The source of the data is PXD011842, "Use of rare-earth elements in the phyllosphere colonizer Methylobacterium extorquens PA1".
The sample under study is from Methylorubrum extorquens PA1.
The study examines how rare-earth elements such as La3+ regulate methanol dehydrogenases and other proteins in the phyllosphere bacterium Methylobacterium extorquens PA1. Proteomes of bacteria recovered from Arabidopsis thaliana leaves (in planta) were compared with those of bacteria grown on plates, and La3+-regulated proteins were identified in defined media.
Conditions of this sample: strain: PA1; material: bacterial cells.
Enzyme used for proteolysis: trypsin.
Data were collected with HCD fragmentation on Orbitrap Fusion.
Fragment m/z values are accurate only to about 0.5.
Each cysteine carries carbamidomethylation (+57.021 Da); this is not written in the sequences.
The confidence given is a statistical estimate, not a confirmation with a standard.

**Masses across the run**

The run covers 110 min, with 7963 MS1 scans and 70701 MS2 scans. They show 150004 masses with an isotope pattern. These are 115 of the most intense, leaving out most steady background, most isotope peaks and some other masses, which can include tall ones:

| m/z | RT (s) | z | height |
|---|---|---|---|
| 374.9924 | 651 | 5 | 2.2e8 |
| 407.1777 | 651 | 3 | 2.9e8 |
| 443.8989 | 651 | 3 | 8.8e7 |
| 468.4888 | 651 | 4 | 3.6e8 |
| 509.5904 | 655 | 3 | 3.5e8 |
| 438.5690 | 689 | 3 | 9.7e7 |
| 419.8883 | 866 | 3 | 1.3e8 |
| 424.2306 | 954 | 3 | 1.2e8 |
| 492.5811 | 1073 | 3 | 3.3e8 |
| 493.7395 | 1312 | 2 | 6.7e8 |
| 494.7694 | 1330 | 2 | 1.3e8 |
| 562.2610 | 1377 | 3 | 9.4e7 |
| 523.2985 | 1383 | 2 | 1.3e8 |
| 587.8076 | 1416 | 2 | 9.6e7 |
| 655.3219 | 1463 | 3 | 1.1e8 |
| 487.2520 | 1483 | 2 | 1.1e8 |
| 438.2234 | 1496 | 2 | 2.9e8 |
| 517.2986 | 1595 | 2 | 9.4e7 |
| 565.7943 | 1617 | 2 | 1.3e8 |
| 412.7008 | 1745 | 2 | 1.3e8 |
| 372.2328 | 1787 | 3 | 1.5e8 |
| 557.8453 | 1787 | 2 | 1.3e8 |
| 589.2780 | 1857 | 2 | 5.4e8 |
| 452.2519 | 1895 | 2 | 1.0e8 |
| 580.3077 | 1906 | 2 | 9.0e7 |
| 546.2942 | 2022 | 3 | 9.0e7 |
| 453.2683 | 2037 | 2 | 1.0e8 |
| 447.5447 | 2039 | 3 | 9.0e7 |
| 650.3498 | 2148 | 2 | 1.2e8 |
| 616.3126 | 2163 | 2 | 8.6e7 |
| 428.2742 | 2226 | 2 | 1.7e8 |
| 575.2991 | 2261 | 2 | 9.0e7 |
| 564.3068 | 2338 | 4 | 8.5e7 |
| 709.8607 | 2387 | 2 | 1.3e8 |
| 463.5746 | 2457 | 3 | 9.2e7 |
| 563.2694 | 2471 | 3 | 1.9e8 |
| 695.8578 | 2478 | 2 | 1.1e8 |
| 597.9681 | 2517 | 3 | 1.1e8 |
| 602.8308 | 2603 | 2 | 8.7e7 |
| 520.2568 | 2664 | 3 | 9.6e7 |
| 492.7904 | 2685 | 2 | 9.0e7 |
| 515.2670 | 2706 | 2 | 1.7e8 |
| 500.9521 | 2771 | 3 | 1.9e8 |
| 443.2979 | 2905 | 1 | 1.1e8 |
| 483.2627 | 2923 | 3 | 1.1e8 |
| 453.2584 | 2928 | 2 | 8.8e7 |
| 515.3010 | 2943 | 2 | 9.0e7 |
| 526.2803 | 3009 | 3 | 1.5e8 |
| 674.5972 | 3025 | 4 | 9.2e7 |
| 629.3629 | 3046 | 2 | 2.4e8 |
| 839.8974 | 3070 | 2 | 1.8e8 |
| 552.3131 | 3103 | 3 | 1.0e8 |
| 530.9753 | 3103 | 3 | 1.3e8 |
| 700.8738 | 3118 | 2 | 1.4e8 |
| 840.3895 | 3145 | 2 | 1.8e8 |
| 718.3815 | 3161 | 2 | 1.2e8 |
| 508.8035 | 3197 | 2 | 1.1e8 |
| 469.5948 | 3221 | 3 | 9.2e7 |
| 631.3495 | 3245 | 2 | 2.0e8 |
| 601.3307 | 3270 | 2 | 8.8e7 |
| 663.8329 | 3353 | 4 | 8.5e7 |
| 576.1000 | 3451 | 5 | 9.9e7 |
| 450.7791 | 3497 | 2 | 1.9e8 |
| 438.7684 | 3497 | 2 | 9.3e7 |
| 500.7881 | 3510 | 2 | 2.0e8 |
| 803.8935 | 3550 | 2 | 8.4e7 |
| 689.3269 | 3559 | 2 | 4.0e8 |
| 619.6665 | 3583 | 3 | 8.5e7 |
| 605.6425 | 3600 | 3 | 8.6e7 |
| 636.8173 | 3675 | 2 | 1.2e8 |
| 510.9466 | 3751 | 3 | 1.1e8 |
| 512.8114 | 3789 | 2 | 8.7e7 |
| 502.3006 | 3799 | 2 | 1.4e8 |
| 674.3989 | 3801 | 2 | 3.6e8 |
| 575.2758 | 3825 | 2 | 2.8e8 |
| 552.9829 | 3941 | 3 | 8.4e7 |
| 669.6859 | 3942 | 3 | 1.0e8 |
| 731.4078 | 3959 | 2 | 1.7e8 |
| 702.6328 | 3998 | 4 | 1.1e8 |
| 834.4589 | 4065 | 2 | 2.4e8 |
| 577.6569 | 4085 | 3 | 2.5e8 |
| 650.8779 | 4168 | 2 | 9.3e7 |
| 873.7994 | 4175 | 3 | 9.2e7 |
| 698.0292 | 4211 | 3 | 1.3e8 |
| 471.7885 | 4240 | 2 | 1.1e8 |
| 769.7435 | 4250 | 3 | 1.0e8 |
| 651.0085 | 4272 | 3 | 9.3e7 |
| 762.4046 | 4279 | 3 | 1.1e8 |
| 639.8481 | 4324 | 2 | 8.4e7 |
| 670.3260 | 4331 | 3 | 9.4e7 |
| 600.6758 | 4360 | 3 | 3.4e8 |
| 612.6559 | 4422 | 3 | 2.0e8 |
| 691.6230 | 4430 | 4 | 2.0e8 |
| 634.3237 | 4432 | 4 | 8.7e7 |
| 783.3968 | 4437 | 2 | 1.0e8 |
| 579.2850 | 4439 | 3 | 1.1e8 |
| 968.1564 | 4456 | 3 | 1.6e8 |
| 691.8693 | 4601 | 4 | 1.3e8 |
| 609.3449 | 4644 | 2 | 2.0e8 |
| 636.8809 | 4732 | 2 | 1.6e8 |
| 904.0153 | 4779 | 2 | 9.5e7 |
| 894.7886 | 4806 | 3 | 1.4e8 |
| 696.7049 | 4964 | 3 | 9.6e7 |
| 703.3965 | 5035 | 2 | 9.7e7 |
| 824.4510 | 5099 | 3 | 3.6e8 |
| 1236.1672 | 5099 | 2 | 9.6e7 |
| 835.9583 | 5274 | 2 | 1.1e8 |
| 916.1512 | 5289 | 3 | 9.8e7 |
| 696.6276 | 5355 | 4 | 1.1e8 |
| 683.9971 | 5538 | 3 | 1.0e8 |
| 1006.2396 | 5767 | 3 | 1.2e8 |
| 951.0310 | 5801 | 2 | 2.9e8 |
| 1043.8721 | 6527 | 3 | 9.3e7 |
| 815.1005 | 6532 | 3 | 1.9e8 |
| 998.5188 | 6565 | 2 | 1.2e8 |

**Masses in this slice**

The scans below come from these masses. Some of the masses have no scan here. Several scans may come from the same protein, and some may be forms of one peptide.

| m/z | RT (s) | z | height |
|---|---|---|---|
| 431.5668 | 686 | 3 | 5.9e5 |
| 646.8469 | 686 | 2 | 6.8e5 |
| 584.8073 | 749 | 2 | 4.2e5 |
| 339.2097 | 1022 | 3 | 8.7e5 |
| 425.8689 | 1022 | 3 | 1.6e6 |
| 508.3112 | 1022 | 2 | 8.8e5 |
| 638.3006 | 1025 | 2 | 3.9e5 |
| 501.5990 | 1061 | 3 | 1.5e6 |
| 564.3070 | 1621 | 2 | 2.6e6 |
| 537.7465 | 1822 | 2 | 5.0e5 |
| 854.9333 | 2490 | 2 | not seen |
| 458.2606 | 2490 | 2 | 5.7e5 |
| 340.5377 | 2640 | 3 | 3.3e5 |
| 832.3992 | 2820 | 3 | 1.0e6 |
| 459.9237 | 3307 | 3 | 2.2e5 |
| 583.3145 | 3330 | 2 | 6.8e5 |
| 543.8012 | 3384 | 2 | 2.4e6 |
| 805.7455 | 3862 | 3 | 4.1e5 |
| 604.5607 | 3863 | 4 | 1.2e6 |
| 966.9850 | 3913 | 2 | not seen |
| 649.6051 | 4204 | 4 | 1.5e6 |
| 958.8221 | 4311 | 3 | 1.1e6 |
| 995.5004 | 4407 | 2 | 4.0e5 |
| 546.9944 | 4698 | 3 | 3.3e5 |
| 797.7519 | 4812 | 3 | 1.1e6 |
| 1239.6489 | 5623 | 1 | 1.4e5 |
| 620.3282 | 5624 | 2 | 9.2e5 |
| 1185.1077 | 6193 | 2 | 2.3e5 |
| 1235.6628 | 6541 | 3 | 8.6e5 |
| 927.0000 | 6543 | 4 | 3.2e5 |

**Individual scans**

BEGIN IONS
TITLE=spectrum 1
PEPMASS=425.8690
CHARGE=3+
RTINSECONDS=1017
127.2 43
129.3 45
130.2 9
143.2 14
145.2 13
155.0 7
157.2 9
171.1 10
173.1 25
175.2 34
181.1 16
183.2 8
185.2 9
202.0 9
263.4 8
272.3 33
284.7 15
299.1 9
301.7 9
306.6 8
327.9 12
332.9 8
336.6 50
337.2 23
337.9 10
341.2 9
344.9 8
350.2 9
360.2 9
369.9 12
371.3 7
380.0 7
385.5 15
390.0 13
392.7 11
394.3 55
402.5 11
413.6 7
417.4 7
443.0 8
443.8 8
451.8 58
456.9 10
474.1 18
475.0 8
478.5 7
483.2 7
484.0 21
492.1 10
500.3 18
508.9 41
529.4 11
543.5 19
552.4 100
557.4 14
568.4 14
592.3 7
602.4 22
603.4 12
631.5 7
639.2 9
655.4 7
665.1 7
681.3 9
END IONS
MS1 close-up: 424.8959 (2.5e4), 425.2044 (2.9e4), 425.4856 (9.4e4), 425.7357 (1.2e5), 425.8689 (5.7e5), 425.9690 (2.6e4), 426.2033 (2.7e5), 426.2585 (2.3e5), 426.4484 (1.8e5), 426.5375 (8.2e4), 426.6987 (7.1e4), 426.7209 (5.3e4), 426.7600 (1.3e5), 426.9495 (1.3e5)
Ions assigned: 175.2 = y1, 543.5 = y4, 272.3 = y4++, 336.6 = y5++, 394.3 = y6++, 451.8 = y7++, 508.9 = y8++, 552.4 = y9++, 173.1 = b2, 655.4 = y5-NH3, 155.0 = b2-H2O, 145.2 = a2
Possible peptides:
1) GDSNDDEVLRR (99%)

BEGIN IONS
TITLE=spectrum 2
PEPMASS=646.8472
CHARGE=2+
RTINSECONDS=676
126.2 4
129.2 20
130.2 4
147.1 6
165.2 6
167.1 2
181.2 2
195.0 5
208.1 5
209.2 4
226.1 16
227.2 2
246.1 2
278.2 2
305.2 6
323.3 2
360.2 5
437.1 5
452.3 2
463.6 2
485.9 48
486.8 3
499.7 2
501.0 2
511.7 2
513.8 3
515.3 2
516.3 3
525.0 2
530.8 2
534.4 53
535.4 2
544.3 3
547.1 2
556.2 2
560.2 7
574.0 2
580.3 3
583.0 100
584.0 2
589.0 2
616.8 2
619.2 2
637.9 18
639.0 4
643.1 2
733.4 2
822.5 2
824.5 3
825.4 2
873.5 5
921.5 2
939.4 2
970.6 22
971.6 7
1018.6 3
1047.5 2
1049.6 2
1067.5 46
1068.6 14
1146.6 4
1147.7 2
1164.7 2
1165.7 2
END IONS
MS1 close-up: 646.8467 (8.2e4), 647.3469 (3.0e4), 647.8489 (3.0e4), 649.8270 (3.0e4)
Ions assigned: 147.1 = y1, 246.1 = y2, 360.2 = y3, 560.2 = y5, 873.5 = y8, 970.6 = y9, 485.9 = y9++, 1067.5 = y10, 534.4 = y10++, 583.0 = y11++, 226.1 = b2, 323.3 = b3, 733.4 = b7, 1047.5 = b10, 129.2 = y1-H2O, 208.1 = b2-H2O, 305.2 = b3-H2O, 637.9 = p-H2O++, 971.6 = y9 M+1, 1068.6 = y10 M+1
Possible peptides:
1) KPPPPTDAENVK (99%)

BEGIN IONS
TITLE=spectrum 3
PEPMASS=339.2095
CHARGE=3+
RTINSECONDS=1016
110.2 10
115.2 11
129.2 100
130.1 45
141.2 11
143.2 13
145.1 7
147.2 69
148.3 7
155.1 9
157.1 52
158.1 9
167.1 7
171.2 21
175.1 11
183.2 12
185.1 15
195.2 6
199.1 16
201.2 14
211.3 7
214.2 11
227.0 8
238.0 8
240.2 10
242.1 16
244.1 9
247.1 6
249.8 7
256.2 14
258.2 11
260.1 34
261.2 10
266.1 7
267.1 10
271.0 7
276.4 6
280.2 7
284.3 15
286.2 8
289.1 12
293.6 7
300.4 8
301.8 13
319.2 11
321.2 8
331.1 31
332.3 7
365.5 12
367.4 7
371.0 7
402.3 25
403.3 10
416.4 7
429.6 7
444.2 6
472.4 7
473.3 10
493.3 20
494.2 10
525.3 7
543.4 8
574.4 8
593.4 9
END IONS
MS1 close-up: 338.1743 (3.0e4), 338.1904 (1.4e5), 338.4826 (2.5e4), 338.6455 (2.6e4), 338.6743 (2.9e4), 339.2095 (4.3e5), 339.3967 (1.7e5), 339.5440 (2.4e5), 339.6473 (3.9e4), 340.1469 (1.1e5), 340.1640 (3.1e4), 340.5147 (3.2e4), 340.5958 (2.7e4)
Ions assigned: 147.2 = y1, 260.1 = y2, 331.1 = y3, 402.3 = y4, 473.3 = y5, 574.4 = y6, 416.4 = y8++, 185.1 = b2, 543.4 = b5, 129.2 = y1-H2O, 242.1 = y2-H2O, 167.1 = b2-H2O, 525.3 = b5-H2O, 157.1 = a2 or b3++
Possible peptides:
1) ALKETAAALK (99%)

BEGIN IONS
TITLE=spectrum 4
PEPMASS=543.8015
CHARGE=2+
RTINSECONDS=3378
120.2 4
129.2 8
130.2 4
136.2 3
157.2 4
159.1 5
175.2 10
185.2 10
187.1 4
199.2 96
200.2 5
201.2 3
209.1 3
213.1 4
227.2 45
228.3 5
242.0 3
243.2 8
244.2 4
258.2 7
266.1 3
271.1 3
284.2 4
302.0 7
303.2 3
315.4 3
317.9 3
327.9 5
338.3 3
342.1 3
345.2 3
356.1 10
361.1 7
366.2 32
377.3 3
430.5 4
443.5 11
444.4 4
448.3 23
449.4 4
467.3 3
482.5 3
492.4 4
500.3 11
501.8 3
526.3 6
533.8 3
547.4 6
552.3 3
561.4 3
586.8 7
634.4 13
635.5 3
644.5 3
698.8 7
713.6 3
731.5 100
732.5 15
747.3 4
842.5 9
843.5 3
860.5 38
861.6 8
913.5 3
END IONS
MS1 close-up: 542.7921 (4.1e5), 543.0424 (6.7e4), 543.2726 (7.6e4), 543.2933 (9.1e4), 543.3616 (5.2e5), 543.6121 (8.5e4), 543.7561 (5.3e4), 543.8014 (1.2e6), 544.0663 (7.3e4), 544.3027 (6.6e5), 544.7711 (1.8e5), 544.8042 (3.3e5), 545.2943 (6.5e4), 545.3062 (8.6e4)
Ions assigned: 175.2 = y1, 448.3 = y3, 547.4 = y4, 634.4 = y5, 731.5 = y6, 366.2 = y6++, 860.5 = y7, 227.2 = b2, 356.1 = b3, 157.2 = y1-H2O, 842.5 = y7-H2O, 338.3 = b3-H2O, 199.2 = a2, 159.1 = imm W, 449.4 = y3 M+1, 635.5 = y5 M+1, 732.5 = y6 M+1, 861.6 = y7 M+1
Possible peptides:
1) LIEPSVSWR (99%)

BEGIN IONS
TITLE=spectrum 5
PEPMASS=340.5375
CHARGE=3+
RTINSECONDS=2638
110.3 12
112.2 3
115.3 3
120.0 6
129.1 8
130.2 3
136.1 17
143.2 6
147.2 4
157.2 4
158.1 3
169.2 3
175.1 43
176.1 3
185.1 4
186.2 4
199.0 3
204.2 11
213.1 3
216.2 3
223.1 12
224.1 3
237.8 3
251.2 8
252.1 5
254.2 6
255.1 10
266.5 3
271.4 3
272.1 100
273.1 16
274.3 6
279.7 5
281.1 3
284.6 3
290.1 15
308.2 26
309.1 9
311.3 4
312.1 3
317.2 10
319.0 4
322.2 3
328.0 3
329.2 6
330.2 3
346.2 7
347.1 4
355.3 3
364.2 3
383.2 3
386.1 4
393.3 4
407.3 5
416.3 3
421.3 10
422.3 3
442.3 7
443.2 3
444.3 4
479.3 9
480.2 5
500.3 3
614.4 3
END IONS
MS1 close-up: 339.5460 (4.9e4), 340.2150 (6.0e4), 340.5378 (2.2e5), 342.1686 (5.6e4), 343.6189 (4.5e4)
Ions assigned: 175.1 = y1, 272.1 = y2, 329.2 = y3, 407.3 = b3, 204.2 = b3++, 255.1 = y2-NH3, 110.3 = imm H
Possible peptides:
1) RLHRGAGPR (25%)
2) other (75%)

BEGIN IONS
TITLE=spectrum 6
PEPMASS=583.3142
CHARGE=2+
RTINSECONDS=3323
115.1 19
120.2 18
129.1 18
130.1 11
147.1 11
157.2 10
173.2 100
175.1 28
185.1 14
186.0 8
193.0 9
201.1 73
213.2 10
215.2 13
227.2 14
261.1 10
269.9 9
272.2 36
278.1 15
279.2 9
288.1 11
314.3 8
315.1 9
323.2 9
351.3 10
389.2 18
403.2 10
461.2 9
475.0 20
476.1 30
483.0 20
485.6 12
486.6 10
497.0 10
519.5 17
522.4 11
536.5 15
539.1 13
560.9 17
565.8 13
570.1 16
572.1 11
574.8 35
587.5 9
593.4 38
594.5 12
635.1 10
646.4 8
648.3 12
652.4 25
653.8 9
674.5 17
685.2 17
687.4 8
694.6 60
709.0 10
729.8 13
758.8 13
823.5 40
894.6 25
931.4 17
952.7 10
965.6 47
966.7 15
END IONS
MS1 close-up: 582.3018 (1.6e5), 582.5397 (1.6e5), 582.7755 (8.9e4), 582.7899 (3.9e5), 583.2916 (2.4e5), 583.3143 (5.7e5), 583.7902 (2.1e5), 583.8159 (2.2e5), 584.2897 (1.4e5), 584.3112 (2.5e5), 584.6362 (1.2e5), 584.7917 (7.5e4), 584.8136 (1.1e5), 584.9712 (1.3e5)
Ions assigned: 175.1 = y1, 288.1 = y2, 389.2 = y3, 536.5 = y4, 593.4 = y5, 694.6 = y6, 823.5 = y7, 894.6 = y8, 965.6 = y9, 201.1 = b2, 272.2 = b3, 157.2 = y1-H2O, 173.2 = a2, 120.2 = imm F, 594.5 = y5 M+1, 966.7 = y9 M+1
Possible peptides:
1) SLAAETGFTLR (99%)

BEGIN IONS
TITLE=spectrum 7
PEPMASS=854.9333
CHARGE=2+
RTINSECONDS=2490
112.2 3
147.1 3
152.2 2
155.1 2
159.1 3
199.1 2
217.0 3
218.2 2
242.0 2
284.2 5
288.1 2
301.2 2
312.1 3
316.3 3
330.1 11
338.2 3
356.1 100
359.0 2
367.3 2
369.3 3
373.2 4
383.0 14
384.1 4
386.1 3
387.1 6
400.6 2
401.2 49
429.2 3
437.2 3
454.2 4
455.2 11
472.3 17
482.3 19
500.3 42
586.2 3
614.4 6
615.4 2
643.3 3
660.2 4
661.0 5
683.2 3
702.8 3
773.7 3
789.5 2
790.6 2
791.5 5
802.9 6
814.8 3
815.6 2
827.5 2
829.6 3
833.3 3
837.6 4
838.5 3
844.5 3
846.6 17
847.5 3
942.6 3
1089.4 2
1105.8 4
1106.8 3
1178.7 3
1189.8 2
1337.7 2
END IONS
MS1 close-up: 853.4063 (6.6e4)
Ions assigned: 147.1 = y1, 614.4 = y6, 829.6 = y8, 942.6 = y9, 500.3 = y5-NH3, 586.2 = b6-H2O, 159.1 = a2, 615.4 = y6 M+1
Possible peptides:
1) EGGCEAYLSKPISVAK (90%)

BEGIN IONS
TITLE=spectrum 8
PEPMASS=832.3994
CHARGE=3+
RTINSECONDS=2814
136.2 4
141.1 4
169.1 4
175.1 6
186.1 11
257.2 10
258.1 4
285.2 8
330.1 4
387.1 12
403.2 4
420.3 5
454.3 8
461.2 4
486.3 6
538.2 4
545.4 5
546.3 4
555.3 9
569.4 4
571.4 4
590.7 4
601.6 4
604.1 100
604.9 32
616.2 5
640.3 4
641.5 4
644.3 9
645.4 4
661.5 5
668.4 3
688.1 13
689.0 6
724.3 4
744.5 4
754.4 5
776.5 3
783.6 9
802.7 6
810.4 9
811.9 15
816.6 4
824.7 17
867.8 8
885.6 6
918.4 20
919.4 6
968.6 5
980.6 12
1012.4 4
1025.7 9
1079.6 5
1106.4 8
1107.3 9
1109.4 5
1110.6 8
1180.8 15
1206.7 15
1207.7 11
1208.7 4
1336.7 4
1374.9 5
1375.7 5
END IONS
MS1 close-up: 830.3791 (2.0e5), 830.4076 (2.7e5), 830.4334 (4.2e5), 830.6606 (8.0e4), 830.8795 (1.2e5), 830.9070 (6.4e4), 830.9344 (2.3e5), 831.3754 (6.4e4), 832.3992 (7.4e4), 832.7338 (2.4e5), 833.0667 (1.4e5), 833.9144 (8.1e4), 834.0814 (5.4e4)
Ions assigned: 175.1 = y1, 454.3 = y4, 783.6 = y7, 555.3 = y10++, 1206.7 = y11, 604.1 = y11++, 1374.9 = y13, 688.1 = y13++, 918.4 = y17++, 1106.4 = y20++, 186.1 = b3, 285.2 = b4, 661.5 = b7, 644.3 = b7-NH3, 257.2 = a4, 420.3 = a5, 136.2 = imm Y, 1207.7 = y11 M+1, 1375.7 = y13 M+1
Possible peptides:
1) GGAVYNVTDDEPAPPQTVTEHAAR (90%)

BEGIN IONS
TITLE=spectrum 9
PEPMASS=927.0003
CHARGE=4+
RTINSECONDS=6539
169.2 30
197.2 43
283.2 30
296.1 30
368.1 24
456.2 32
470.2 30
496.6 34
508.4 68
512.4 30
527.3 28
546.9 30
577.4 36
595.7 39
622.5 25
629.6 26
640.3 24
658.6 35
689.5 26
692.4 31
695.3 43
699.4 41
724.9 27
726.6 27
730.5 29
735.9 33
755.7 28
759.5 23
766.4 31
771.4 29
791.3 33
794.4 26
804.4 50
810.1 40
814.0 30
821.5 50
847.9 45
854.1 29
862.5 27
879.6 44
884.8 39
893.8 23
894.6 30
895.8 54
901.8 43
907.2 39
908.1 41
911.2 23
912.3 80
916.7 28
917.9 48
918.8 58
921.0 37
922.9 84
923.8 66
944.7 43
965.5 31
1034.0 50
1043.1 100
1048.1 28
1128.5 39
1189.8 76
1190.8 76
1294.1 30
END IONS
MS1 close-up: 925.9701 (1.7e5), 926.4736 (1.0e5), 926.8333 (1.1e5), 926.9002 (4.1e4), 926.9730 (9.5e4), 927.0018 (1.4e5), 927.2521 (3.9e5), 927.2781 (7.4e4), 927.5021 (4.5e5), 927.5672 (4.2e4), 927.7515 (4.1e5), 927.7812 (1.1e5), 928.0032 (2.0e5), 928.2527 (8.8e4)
Ions assigned: 508.4 = y4, 894.6 = y8, 546.9 = y10++, 1189.8 = y11, 759.5 = y15++, 944.7 = y19++, 1043.1 = y21++, 527.3 = b6, 726.6 = b14++, 283.2 = b4-H2O, 640.3 = b7-H2O, 922.9 = p-H2O++++
Possible peptides:
1) GATALLMPSFIEGYGLPVVEAAASGLPVVASDIPVHR (90%)

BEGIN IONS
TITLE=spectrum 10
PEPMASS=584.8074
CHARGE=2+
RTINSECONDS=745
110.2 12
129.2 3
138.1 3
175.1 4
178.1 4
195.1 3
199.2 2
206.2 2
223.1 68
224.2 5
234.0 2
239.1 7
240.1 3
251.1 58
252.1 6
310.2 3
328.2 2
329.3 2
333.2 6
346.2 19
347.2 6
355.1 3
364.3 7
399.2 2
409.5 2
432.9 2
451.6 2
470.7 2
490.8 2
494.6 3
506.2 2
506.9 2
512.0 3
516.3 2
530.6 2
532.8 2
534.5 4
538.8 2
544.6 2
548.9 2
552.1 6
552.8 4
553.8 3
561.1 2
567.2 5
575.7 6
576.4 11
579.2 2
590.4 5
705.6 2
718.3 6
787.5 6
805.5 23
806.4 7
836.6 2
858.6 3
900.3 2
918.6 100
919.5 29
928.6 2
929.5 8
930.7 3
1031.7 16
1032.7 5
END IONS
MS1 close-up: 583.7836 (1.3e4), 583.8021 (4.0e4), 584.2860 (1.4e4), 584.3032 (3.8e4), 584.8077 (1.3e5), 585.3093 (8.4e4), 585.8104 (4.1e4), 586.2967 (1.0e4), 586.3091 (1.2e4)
Ions assigned: 175.1 = y1, 333.2 = y3, 590.4 = y6, 718.3 = y7, 805.5 = y8, 918.6 = y9, 1031.7 = y10, 251.1 = b2, 364.3 = b3, 836.6 = b8, 346.2 = b3-H2O, 223.1 = a2, 806.4 = y8 M+1, 919.5 = y9 M+1, 1032.7 = y10 M+1
Possible peptides:
1) HILSQGAEGTR (99%)

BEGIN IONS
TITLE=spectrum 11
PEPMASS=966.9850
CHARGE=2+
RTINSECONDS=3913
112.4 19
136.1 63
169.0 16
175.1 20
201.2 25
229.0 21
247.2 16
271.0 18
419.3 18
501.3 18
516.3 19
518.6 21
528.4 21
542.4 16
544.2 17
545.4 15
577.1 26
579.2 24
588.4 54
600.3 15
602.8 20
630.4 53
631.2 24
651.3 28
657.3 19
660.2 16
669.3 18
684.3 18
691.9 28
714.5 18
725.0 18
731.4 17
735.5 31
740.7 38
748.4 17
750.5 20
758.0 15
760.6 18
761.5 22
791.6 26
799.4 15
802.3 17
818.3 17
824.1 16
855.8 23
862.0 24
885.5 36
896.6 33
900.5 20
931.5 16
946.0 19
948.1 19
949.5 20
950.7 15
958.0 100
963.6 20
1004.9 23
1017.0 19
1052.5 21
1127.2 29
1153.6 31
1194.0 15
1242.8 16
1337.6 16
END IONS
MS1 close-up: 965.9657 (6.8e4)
Ions assigned: none
Possible peptides: not identified

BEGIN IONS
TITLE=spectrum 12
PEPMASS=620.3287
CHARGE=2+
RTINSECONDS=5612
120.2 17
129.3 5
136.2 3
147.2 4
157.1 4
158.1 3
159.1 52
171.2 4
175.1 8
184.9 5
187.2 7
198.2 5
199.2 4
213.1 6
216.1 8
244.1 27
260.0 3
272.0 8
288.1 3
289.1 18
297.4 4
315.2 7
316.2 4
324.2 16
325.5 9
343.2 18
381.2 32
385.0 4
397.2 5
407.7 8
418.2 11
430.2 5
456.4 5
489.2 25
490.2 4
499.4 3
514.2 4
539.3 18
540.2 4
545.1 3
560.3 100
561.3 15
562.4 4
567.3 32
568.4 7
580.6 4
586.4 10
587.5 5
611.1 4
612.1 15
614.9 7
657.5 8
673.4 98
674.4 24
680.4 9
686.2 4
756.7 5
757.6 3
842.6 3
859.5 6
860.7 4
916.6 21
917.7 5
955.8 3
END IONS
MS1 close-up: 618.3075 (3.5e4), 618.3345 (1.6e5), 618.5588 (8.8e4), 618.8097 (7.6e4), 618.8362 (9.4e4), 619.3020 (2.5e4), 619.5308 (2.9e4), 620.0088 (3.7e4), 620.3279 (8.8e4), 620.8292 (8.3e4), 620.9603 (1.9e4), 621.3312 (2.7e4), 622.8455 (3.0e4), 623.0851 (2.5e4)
Ions assigned: 175.1 = y1, 289.1 = y3, 418.2 = y4, 489.2 = y5, 560.3 = y6, 673.4 = y7, 859.5 = y8, 430.2 = y8++, 916.6 = y9, 324.2 = b3, 381.2 = b4, 567.3 = b5, 680.4 = b6, 157.1 = y1-H2O, 539.3 = a5, 612.1 = p-NH3++, 159.1 = imm W, 490.2 = y5 M+1, 561.3 = y6 M+1, 568.4 = b5 M+1, 674.4 = y7 M+1, 860.7 = y8 M+1, 917.7 = y9 M+1
Possible peptides:
1) [Gln->pyro-Glu]-QIVGWIAAEGGR (99%)

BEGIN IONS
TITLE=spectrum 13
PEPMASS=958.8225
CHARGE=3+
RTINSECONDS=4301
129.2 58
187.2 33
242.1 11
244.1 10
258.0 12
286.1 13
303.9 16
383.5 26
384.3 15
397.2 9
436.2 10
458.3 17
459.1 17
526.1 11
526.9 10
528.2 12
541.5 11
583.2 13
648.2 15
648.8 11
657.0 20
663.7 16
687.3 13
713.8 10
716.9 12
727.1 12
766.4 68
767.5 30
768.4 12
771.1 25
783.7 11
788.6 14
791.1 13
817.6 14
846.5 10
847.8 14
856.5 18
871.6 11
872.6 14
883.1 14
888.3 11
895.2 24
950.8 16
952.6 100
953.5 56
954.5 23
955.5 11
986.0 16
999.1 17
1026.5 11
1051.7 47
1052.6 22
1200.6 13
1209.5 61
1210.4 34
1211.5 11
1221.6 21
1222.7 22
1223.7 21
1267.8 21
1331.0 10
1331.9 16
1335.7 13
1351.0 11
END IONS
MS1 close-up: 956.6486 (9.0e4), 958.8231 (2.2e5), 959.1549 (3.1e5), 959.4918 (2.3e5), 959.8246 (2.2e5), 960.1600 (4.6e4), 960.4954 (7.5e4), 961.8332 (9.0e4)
Ions assigned: 766.4 = y6, 952.6 = y8, 1051.7 = y9, 1221.6 = y11, 817.6 = y15++, 1209.5 = y22++, 1331.0 = y24++, 458.3 = b4, 871.6 = b8, 436.2 = b8++, 657.0 = b12++, 713.8 = b13++, 771.1 = b14++, 1351.0 = b25++, 187.2 = a2, 767.5 = y6 M+1, 953.5 = y8 M+1, 1052.6 = y9 M+1
Possible peptides:
1) TIKDPDSNIEQAIDLGLVGEPEHVER (99%)

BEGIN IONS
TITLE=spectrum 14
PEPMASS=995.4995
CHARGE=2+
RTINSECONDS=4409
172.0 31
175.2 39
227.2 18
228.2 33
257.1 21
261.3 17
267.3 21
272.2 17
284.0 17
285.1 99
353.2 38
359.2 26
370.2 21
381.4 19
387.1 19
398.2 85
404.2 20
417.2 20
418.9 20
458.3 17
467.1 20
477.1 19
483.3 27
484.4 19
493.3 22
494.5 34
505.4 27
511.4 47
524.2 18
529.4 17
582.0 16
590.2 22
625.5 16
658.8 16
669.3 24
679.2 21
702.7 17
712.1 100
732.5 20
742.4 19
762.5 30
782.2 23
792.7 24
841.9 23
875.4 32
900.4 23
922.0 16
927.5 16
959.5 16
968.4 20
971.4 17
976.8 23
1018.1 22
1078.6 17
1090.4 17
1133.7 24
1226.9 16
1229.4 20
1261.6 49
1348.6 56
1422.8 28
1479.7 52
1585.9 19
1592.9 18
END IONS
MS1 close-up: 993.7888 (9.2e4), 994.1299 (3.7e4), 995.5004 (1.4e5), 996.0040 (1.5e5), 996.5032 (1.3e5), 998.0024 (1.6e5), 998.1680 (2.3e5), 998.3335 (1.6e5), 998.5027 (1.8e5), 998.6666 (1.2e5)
Ions assigned: 175.2 = y1, 404.2 = y3, 505.4 = y4, 762.5 = y6, 875.4 = y7, 1133.7 = y9, 1261.6 = y10, 1348.6 = y11, 1479.7 = y12, 1592.9 = y13, 172.0 = b2, 285.1 = b3, 398.2 = b4, 511.4 = b5, 267.3 = b3-H2O, 381.4 = b4-NH3, 493.3 = b5-H2O, 625.5 = b6-NH3, 968.4 = b9-H2O, 257.1 = a3, 370.2 = a4, 483.3 = a5
Possible peptides:
1) NGLLLMSQEELEQTTQR (99%)

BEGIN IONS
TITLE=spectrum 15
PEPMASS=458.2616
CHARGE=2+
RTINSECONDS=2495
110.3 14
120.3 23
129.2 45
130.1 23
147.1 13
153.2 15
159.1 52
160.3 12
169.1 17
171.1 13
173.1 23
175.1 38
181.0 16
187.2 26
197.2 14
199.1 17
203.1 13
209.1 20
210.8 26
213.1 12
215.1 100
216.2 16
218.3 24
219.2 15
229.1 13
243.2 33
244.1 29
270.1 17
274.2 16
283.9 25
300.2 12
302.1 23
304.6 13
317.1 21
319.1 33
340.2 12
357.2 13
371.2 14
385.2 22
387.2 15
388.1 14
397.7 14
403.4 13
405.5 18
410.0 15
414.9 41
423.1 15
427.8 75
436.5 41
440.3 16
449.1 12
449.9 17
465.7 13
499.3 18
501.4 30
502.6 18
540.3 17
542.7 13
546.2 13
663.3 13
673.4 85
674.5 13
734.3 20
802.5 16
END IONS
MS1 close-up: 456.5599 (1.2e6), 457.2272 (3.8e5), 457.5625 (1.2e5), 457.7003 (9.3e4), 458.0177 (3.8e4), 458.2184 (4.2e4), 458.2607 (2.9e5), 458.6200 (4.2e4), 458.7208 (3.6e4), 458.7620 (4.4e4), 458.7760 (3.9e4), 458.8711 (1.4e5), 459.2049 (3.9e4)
Ions assigned: 147.1 = y1, 218.3 = y2, 317.1 = y3, 673.4 = y7, 802.5 = y8, 243.2 = b2, 300.2 = b3, 129.2 = y1-H2O, 215.1 = a2, 674.5 = y7 M+1
Possible peptides:
1) LEGLDAVAK (95%)

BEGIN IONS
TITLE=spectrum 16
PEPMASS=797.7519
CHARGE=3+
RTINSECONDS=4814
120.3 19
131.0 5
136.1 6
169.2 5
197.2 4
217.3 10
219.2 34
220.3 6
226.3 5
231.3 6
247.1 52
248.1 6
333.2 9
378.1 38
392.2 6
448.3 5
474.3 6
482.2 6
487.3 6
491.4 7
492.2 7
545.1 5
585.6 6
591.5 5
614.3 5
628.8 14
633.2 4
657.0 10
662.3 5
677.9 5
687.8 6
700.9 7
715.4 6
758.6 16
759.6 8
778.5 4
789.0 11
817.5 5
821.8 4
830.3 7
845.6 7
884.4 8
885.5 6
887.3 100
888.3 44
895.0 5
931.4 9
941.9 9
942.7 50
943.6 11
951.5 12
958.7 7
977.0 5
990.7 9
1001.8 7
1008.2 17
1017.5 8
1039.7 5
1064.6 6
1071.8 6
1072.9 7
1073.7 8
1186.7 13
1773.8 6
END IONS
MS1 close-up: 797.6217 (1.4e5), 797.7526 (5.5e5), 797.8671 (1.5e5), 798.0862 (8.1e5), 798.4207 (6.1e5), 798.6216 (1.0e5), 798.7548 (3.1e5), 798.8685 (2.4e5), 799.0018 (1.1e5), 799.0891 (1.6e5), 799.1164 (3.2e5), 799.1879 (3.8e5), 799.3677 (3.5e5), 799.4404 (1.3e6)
Ions assigned: 448.3 = y4, 758.6 = y7, 1071.8 = y10, 789.0 = y14++, 951.5 = y17++, 247.1 = b2, 378.1 = b3, 491.4 = b4, 817.5 = b14++, 941.9 = y17-H2O++, 219.2 = a2, 628.8 = y17-NH3+++ or y17-H2O+++, 887.3 = y8 or y16++, 120.3 = imm F, 136.1 = imm Y, 759.6 = y7 M+1
Possible peptides:
1) FVMIQPVLDYNALEPGREATK (90%)

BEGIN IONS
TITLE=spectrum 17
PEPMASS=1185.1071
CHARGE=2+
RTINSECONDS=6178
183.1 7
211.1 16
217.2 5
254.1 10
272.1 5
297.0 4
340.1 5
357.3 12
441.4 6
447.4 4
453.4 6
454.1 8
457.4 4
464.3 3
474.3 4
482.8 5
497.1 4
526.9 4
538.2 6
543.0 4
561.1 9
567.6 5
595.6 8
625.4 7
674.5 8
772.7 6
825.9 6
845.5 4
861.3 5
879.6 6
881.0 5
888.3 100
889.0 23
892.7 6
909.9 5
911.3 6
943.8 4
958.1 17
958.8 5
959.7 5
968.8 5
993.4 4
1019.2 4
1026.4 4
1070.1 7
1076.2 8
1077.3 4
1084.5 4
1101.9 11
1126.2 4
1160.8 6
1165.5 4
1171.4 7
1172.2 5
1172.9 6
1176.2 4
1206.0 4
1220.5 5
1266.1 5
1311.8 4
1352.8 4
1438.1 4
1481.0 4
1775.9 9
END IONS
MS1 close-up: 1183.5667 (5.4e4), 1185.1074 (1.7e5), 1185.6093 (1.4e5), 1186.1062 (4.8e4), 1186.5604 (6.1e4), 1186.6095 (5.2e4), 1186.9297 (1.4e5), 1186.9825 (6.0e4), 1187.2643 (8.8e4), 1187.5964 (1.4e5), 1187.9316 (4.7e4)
Ions assigned: 474.3 = y4, 561.1 = y5, 1352.8 = y12, 888.3 = y16++, 272.1 = b3, 595.6 = b6, 457.4 = y4-NH3, 254.1 = b3-H2O, 464.3 = b5-H2O, 357.3 = a4, 567.6 = a6, 674.5 = y6 or b7-H2O
Possible peptides:
1) LTGLPLPPEVDFETADLSPMAR (90%)

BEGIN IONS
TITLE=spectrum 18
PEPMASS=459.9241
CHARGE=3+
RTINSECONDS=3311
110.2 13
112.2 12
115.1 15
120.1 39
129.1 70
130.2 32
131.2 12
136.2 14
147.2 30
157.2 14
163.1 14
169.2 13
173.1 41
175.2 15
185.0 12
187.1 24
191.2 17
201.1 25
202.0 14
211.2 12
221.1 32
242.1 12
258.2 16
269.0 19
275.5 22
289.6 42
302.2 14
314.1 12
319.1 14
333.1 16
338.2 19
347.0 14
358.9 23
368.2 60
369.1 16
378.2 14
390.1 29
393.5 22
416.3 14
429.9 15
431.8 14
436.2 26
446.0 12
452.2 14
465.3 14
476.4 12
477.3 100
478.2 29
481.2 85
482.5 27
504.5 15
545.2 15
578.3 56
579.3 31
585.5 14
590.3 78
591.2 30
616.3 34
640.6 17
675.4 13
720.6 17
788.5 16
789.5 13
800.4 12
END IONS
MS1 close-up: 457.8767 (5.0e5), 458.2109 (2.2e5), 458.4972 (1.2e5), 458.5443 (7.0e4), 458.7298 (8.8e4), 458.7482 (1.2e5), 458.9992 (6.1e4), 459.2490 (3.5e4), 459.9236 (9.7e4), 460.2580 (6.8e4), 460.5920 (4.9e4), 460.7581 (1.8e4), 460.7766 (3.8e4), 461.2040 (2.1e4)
Ions assigned: 147.2 = y1, 333.1 = y3, 390.1 = y4, 477.3 = y5, 590.3 = y6, 800.4 = y8, 368.2 = b3, 481.2 = b4, 578.3 = b5, 289.6 = b5++, 675.4 = b6, 338.2 = b6++, 788.5 = b7, 616.3 = b12++, 129.1 = y1-H2O, 258.2 = y2-H2O, 110.2 = imm H, 369.1 = b3 M+1, 478.2 = y5 M+1, 591.2 = y6 M+1
Possible peptides:
1) MHVLPPLLSGGEK (99%)

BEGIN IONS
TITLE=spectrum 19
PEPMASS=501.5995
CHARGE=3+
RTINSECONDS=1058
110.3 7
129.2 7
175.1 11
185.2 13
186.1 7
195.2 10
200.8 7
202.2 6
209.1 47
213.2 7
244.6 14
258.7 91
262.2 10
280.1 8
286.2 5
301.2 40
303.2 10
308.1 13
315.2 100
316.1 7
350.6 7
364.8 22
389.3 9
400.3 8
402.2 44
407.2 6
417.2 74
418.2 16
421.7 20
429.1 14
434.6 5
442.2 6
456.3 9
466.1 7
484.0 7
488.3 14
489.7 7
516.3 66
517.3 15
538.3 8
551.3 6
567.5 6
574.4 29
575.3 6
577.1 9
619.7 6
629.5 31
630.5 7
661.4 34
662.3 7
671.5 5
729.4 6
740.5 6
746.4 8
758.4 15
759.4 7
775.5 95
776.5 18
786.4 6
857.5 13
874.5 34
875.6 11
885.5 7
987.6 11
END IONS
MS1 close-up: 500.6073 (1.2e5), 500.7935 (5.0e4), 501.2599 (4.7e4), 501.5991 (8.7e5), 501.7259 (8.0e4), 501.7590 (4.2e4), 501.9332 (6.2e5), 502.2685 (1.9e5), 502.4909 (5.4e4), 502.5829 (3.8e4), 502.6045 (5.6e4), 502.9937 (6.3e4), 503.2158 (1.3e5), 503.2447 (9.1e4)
Ions assigned: 175.1 = y1, 303.2 = y3, 402.2 = y4, 517.3 = y5, 574.4 = y6, 661.4 = y7, 775.5 = y8, 874.5 = y9, 987.6 = y10, 209.1 = b2, 280.1 = b3, 417.2 = b4, 516.3 = b5, 258.7 = b5++, 315.2 = b6++, 364.8 = b7++, 421.7 = b8++, 551.3 = b11++, 286.2 = y3-NH3, 758.4 = y8-NH3, 262.2 = b3-H2O, 389.3 = a4, 488.3 = a5, 456.3 = b9-H2O++ or y14+++, 629.5 = b13++ or b6, 418.2 = b4 M+1, 575.3 = y6 M+1, 662.3 = y7 M+1, 759.4 = y8-NH3 M+1, 776.5 = y8 M+1, 875.6 = y9 M+1
Possible peptides:
1) HAAHVLVNSGDVGAR (99%)

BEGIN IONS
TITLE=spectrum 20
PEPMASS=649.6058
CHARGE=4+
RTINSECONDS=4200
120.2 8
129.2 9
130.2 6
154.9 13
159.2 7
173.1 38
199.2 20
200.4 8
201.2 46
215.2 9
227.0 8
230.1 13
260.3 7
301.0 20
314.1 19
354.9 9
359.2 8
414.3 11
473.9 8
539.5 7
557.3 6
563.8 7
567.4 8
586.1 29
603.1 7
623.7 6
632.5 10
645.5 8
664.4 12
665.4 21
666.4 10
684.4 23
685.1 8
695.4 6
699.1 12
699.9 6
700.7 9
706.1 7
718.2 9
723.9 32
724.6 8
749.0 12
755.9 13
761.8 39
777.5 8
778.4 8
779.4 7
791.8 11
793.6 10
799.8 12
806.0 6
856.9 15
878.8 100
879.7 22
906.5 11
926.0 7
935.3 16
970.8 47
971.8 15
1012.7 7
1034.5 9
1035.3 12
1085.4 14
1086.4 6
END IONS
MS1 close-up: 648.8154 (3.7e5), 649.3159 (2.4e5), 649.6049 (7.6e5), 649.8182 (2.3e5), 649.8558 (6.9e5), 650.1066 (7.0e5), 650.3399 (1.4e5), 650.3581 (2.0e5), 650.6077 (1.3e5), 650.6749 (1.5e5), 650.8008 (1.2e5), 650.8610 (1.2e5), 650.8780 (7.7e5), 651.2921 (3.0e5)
Ions assigned: 260.3 = y2, 359.2 = y3, 700.7 = y6, 878.8 = y14++, 586.1 = y14+++, 935.3 = y15++, 623.7 = y15+++, 970.8 = y16++, 1034.5 = y17++, 1085.4 = y18++, 723.9 = y18+++, 201.2 = b2, 314.1 = b3, 129.2 = y1-H2O, 926.0 = y15-H2O++, 173.1 = a2, 761.8 = y12++ or y19+++
Possible peptides:
1) AEILTQALPHMQRYDQEIVVIK (99%)

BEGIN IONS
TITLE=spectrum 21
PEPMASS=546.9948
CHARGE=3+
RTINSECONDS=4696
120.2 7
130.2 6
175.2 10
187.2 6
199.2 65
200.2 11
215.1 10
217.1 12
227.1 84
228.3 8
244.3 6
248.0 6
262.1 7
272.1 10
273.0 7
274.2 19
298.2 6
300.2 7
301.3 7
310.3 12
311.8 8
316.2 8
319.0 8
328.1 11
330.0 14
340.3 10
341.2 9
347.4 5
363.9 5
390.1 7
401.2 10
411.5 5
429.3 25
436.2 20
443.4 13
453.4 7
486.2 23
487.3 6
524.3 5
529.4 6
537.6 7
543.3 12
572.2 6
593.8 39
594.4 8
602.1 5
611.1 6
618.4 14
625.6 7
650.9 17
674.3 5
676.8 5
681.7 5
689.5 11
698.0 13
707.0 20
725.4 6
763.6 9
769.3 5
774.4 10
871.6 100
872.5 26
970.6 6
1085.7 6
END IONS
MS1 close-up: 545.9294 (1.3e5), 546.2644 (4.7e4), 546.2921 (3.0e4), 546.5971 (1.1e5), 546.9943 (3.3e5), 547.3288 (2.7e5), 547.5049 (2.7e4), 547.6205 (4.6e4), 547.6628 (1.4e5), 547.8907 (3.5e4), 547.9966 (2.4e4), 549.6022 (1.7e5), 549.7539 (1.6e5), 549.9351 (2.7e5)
Ions assigned: 262.1 = y2, 390.1 = y3, 618.4 = y5, 774.4 = y7, 871.6 = y8, 436.2 = y8++, 970.6 = y9, 486.2 = y9++, 1085.7 = y10, 543.3 = y10++, 593.8 = y11++, 707.0 = y13++, 763.6 = y14++, 227.1 = b2, 340.3 = b3, 453.4 = b4, 625.6 = b12++, 689.5 = b13++, 698.0 = y13-H2O++, 199.2 = a2, 872.5 = y8 M+1
Possible peptides:
1) LLLLTDVPGVLDKDK (99%)

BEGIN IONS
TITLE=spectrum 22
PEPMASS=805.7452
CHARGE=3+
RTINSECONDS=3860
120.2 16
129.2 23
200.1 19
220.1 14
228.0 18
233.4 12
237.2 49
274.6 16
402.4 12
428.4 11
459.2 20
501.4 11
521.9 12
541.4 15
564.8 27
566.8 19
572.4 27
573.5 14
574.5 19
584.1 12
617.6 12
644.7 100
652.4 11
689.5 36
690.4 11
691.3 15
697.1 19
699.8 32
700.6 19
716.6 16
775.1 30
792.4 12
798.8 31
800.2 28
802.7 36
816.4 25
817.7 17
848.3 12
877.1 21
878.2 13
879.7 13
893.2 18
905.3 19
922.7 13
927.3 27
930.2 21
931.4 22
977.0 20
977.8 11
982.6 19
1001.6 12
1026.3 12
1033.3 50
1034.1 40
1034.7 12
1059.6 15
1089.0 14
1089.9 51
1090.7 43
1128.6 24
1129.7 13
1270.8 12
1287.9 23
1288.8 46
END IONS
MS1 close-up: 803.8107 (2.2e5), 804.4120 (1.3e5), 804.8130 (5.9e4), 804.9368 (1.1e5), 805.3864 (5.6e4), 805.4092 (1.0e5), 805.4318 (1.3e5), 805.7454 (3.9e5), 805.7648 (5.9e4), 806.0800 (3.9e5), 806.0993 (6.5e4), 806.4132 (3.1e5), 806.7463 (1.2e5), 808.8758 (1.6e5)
Ions assigned: 574.5 = y5, 689.5 = y6, 802.7 = y7, 1059.6 = y9, 1287.9 = y11, 644.7 = y11++, 922.7 = y16++, 459.2 = b5, 572.4 = b6, 816.4 = b8, 1128.6 = b11, 564.8 = b11++, 129.2 = y1-H2O, 982.6 = b10-H2O, 690.4 = y6 M+1, 1129.7 = b11 M+1
Possible peptides:
1) SGDAKLEDLAQPMEQIDGTLRK (90%)

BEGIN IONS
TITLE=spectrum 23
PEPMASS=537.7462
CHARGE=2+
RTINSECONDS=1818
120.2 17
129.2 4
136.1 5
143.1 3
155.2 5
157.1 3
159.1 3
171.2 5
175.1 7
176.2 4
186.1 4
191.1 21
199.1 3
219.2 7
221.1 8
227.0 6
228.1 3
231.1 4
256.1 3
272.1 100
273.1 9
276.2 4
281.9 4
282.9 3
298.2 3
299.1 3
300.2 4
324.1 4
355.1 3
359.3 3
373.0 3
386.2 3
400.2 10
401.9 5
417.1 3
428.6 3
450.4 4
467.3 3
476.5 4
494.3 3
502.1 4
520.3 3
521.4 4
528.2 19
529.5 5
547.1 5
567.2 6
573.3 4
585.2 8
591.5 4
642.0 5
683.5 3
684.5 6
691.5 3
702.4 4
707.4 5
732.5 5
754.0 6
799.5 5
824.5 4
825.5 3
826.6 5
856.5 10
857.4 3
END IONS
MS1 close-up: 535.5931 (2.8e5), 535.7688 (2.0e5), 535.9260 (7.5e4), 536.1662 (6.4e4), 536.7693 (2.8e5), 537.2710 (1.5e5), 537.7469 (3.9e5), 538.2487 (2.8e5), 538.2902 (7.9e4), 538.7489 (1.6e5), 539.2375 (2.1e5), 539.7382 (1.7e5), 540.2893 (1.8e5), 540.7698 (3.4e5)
Ions assigned: 175.1 = y1, 272.1 = y2, 702.4 = y6, 799.5 = y7, 400.2 = y7++, 856.5 = y8, 219.2 = b2, 276.2 = b3, 191.1 = a2, 120.2 = imm F, 857.4 = y8 M+1
Possible peptides:
1) AFGPEADDPR (99%)

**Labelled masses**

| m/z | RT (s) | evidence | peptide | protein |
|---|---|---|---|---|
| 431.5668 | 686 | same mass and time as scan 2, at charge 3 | KPPPPTDAENVK | Hopanoid biosynthesis-associated RND transporter HpnN (A0A1S1P2Q0) |
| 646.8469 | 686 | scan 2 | KPPPPTDAENVK | Hopanoid biosynthesis-associated RND transporter HpnN (A0A1S1P2Q0) |
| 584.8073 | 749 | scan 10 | HILSQGAEGTR | Glycosyltransferase family 4 protein (A0AAX3WGJ3) |
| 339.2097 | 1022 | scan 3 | ALKETAAALK | Hopanoid biosynthesis-associated RND transporter HpnN (A0A1S1P2Q0) |
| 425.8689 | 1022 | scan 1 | GDSNDDEVLRR | Hopanoid biosynthesis-associated RND transporter HpnN (A0A1S1P2Q0) |
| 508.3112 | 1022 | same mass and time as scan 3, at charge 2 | ALKETAAALK | Hopanoid biosynthesis-associated RND transporter HpnN (A0A1S1P2Q0) |
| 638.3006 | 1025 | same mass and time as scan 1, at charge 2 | GDSNDDEVLRR | Hopanoid biosynthesis-associated RND transporter HpnN (A0A1S1P2Q0) |
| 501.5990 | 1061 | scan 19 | HAAHVLVNSGDVGAR | Glycosyltransferase family 4 protein (A0AAX3WGJ3) |
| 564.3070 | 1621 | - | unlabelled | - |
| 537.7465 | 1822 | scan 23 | AFGPEADDPR | SDR family oxidoreductase (A0AAX3WM22) |
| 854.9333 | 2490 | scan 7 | EGGCEAYLSKPISVAK | Response regulator (A0A1S1P5L4) |
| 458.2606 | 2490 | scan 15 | LEGLDAVAK | Hopanoid biosynthesis-associated RND transporter HpnN (A0A1S1P2Q0) |
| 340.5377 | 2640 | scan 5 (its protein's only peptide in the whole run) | RLHRGAGPR (only a guess) | Acyl-CoA dehydrogenase/oxidase N-terminal domain-containing protein (A0A2N9AKD5), if the peptide is right (rests on one peptide) |
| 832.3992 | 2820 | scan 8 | GGAVYNVTDDEPAPPQTVTEHAAR | SDR family oxidoreductase (A0AAX3WM22) |
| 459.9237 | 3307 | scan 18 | MHVLPPLLSGGEK | ftsE |
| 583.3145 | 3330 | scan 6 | SLAAETGFTLR | SDR family oxidoreductase (A0AAX3WM22) |
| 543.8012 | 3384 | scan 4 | LIEPSVSWR | Hopanoid biosynthesis-associated RND transporter HpnN (A0A1S1P2Q0) |
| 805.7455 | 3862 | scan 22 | SGDAKLEDLAQPMEQIDGTLRK | Hopanoid biosynthesis-associated RND transporter HpnN (A0A1S1P2Q0) |
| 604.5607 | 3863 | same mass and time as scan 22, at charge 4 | SGDAKLEDLAQPMEQIDGTLRK | Hopanoid biosynthesis-associated RND transporter HpnN (A0A1S1P2Q0) |
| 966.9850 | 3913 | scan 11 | unlabelled | - |
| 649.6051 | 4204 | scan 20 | AEILTQALPHMQRYDQEIVVIK | argB |
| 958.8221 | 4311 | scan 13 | TIKDPDSNIEQAIDLGLVGEPEHVER | argB |
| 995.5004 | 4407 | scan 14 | NGLLLMSQEELEQTTQR | Hopanoid biosynthesis-associated RND transporter HpnN (A0A1S1P2Q0) |
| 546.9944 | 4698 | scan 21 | LLLLTDVPGVLDKDK | argB |
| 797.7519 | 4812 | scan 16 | FVMIQPVLDYNALEPGREATK | Hopanoid biosynthesis-associated RND transporter HpnN (A0A1S1P2Q0) |
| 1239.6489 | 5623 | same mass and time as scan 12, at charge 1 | [Gln->pyro-Glu]-QIVGWIAAEGGR | argB |
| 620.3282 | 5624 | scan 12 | [Gln->pyro-Glu]-QIVGWIAAEGGR | argB |
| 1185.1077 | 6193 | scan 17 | LTGLPLPPEVDFETADLSPMAR | SDR family oxidoreductase (A0AAX3WM22) |
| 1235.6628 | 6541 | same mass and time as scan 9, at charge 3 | GATALLMPSFIEGYGLPVVEAAASGLPVVASDIPVHR | Glycosyltransferase family 4 protein (A0AAX3WGJ3) |
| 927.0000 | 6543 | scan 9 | GATALLMPSFIEGYGLPVVEAAASGLPVVASDIPVHR | Glycosyltransferase family 4 protein (A0AAX3WGJ3) |

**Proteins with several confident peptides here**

- Scans 1, 2, 3, 4, 14, 15, 16 and 22: 8 peptides of Hopanoid biosynthesis-associated RND transporter HpnN (BK022_15480, A0A1S1P2Q0, Methylorubrum extorquens). These scans cover residues 44-52, 114-130, 163-184, 212-232, 520-528, 563-584 and 670-680 of its 882 residues.
- Scans 6, 8, 17 and 23: 4 peptides of SDR family oxidoreductase (KEC54_13385, A0AAX3WM22, Methylorubrum extorquens). These scans cover residues 38-58 and 204-249 of its 289 residues.
- Scans 9, 10 and 19: 3 peptides of Glycosyltransferase family 4 protein (KEC54_25900, A0AAX3WGJ3, Methylorubrum extorquens). These scans cover residues 38-48, 202-216 and 340-376 of its 456 residues.
- Scans 12, 13, 20 and 21: 4 peptides of Acetylglutamate kinase (argB, A0A1P8QUI4, Methylorubrum extorquens). These scans cover residues 12-33, 111-122, 142-167 and 214-228 of its 298 residues.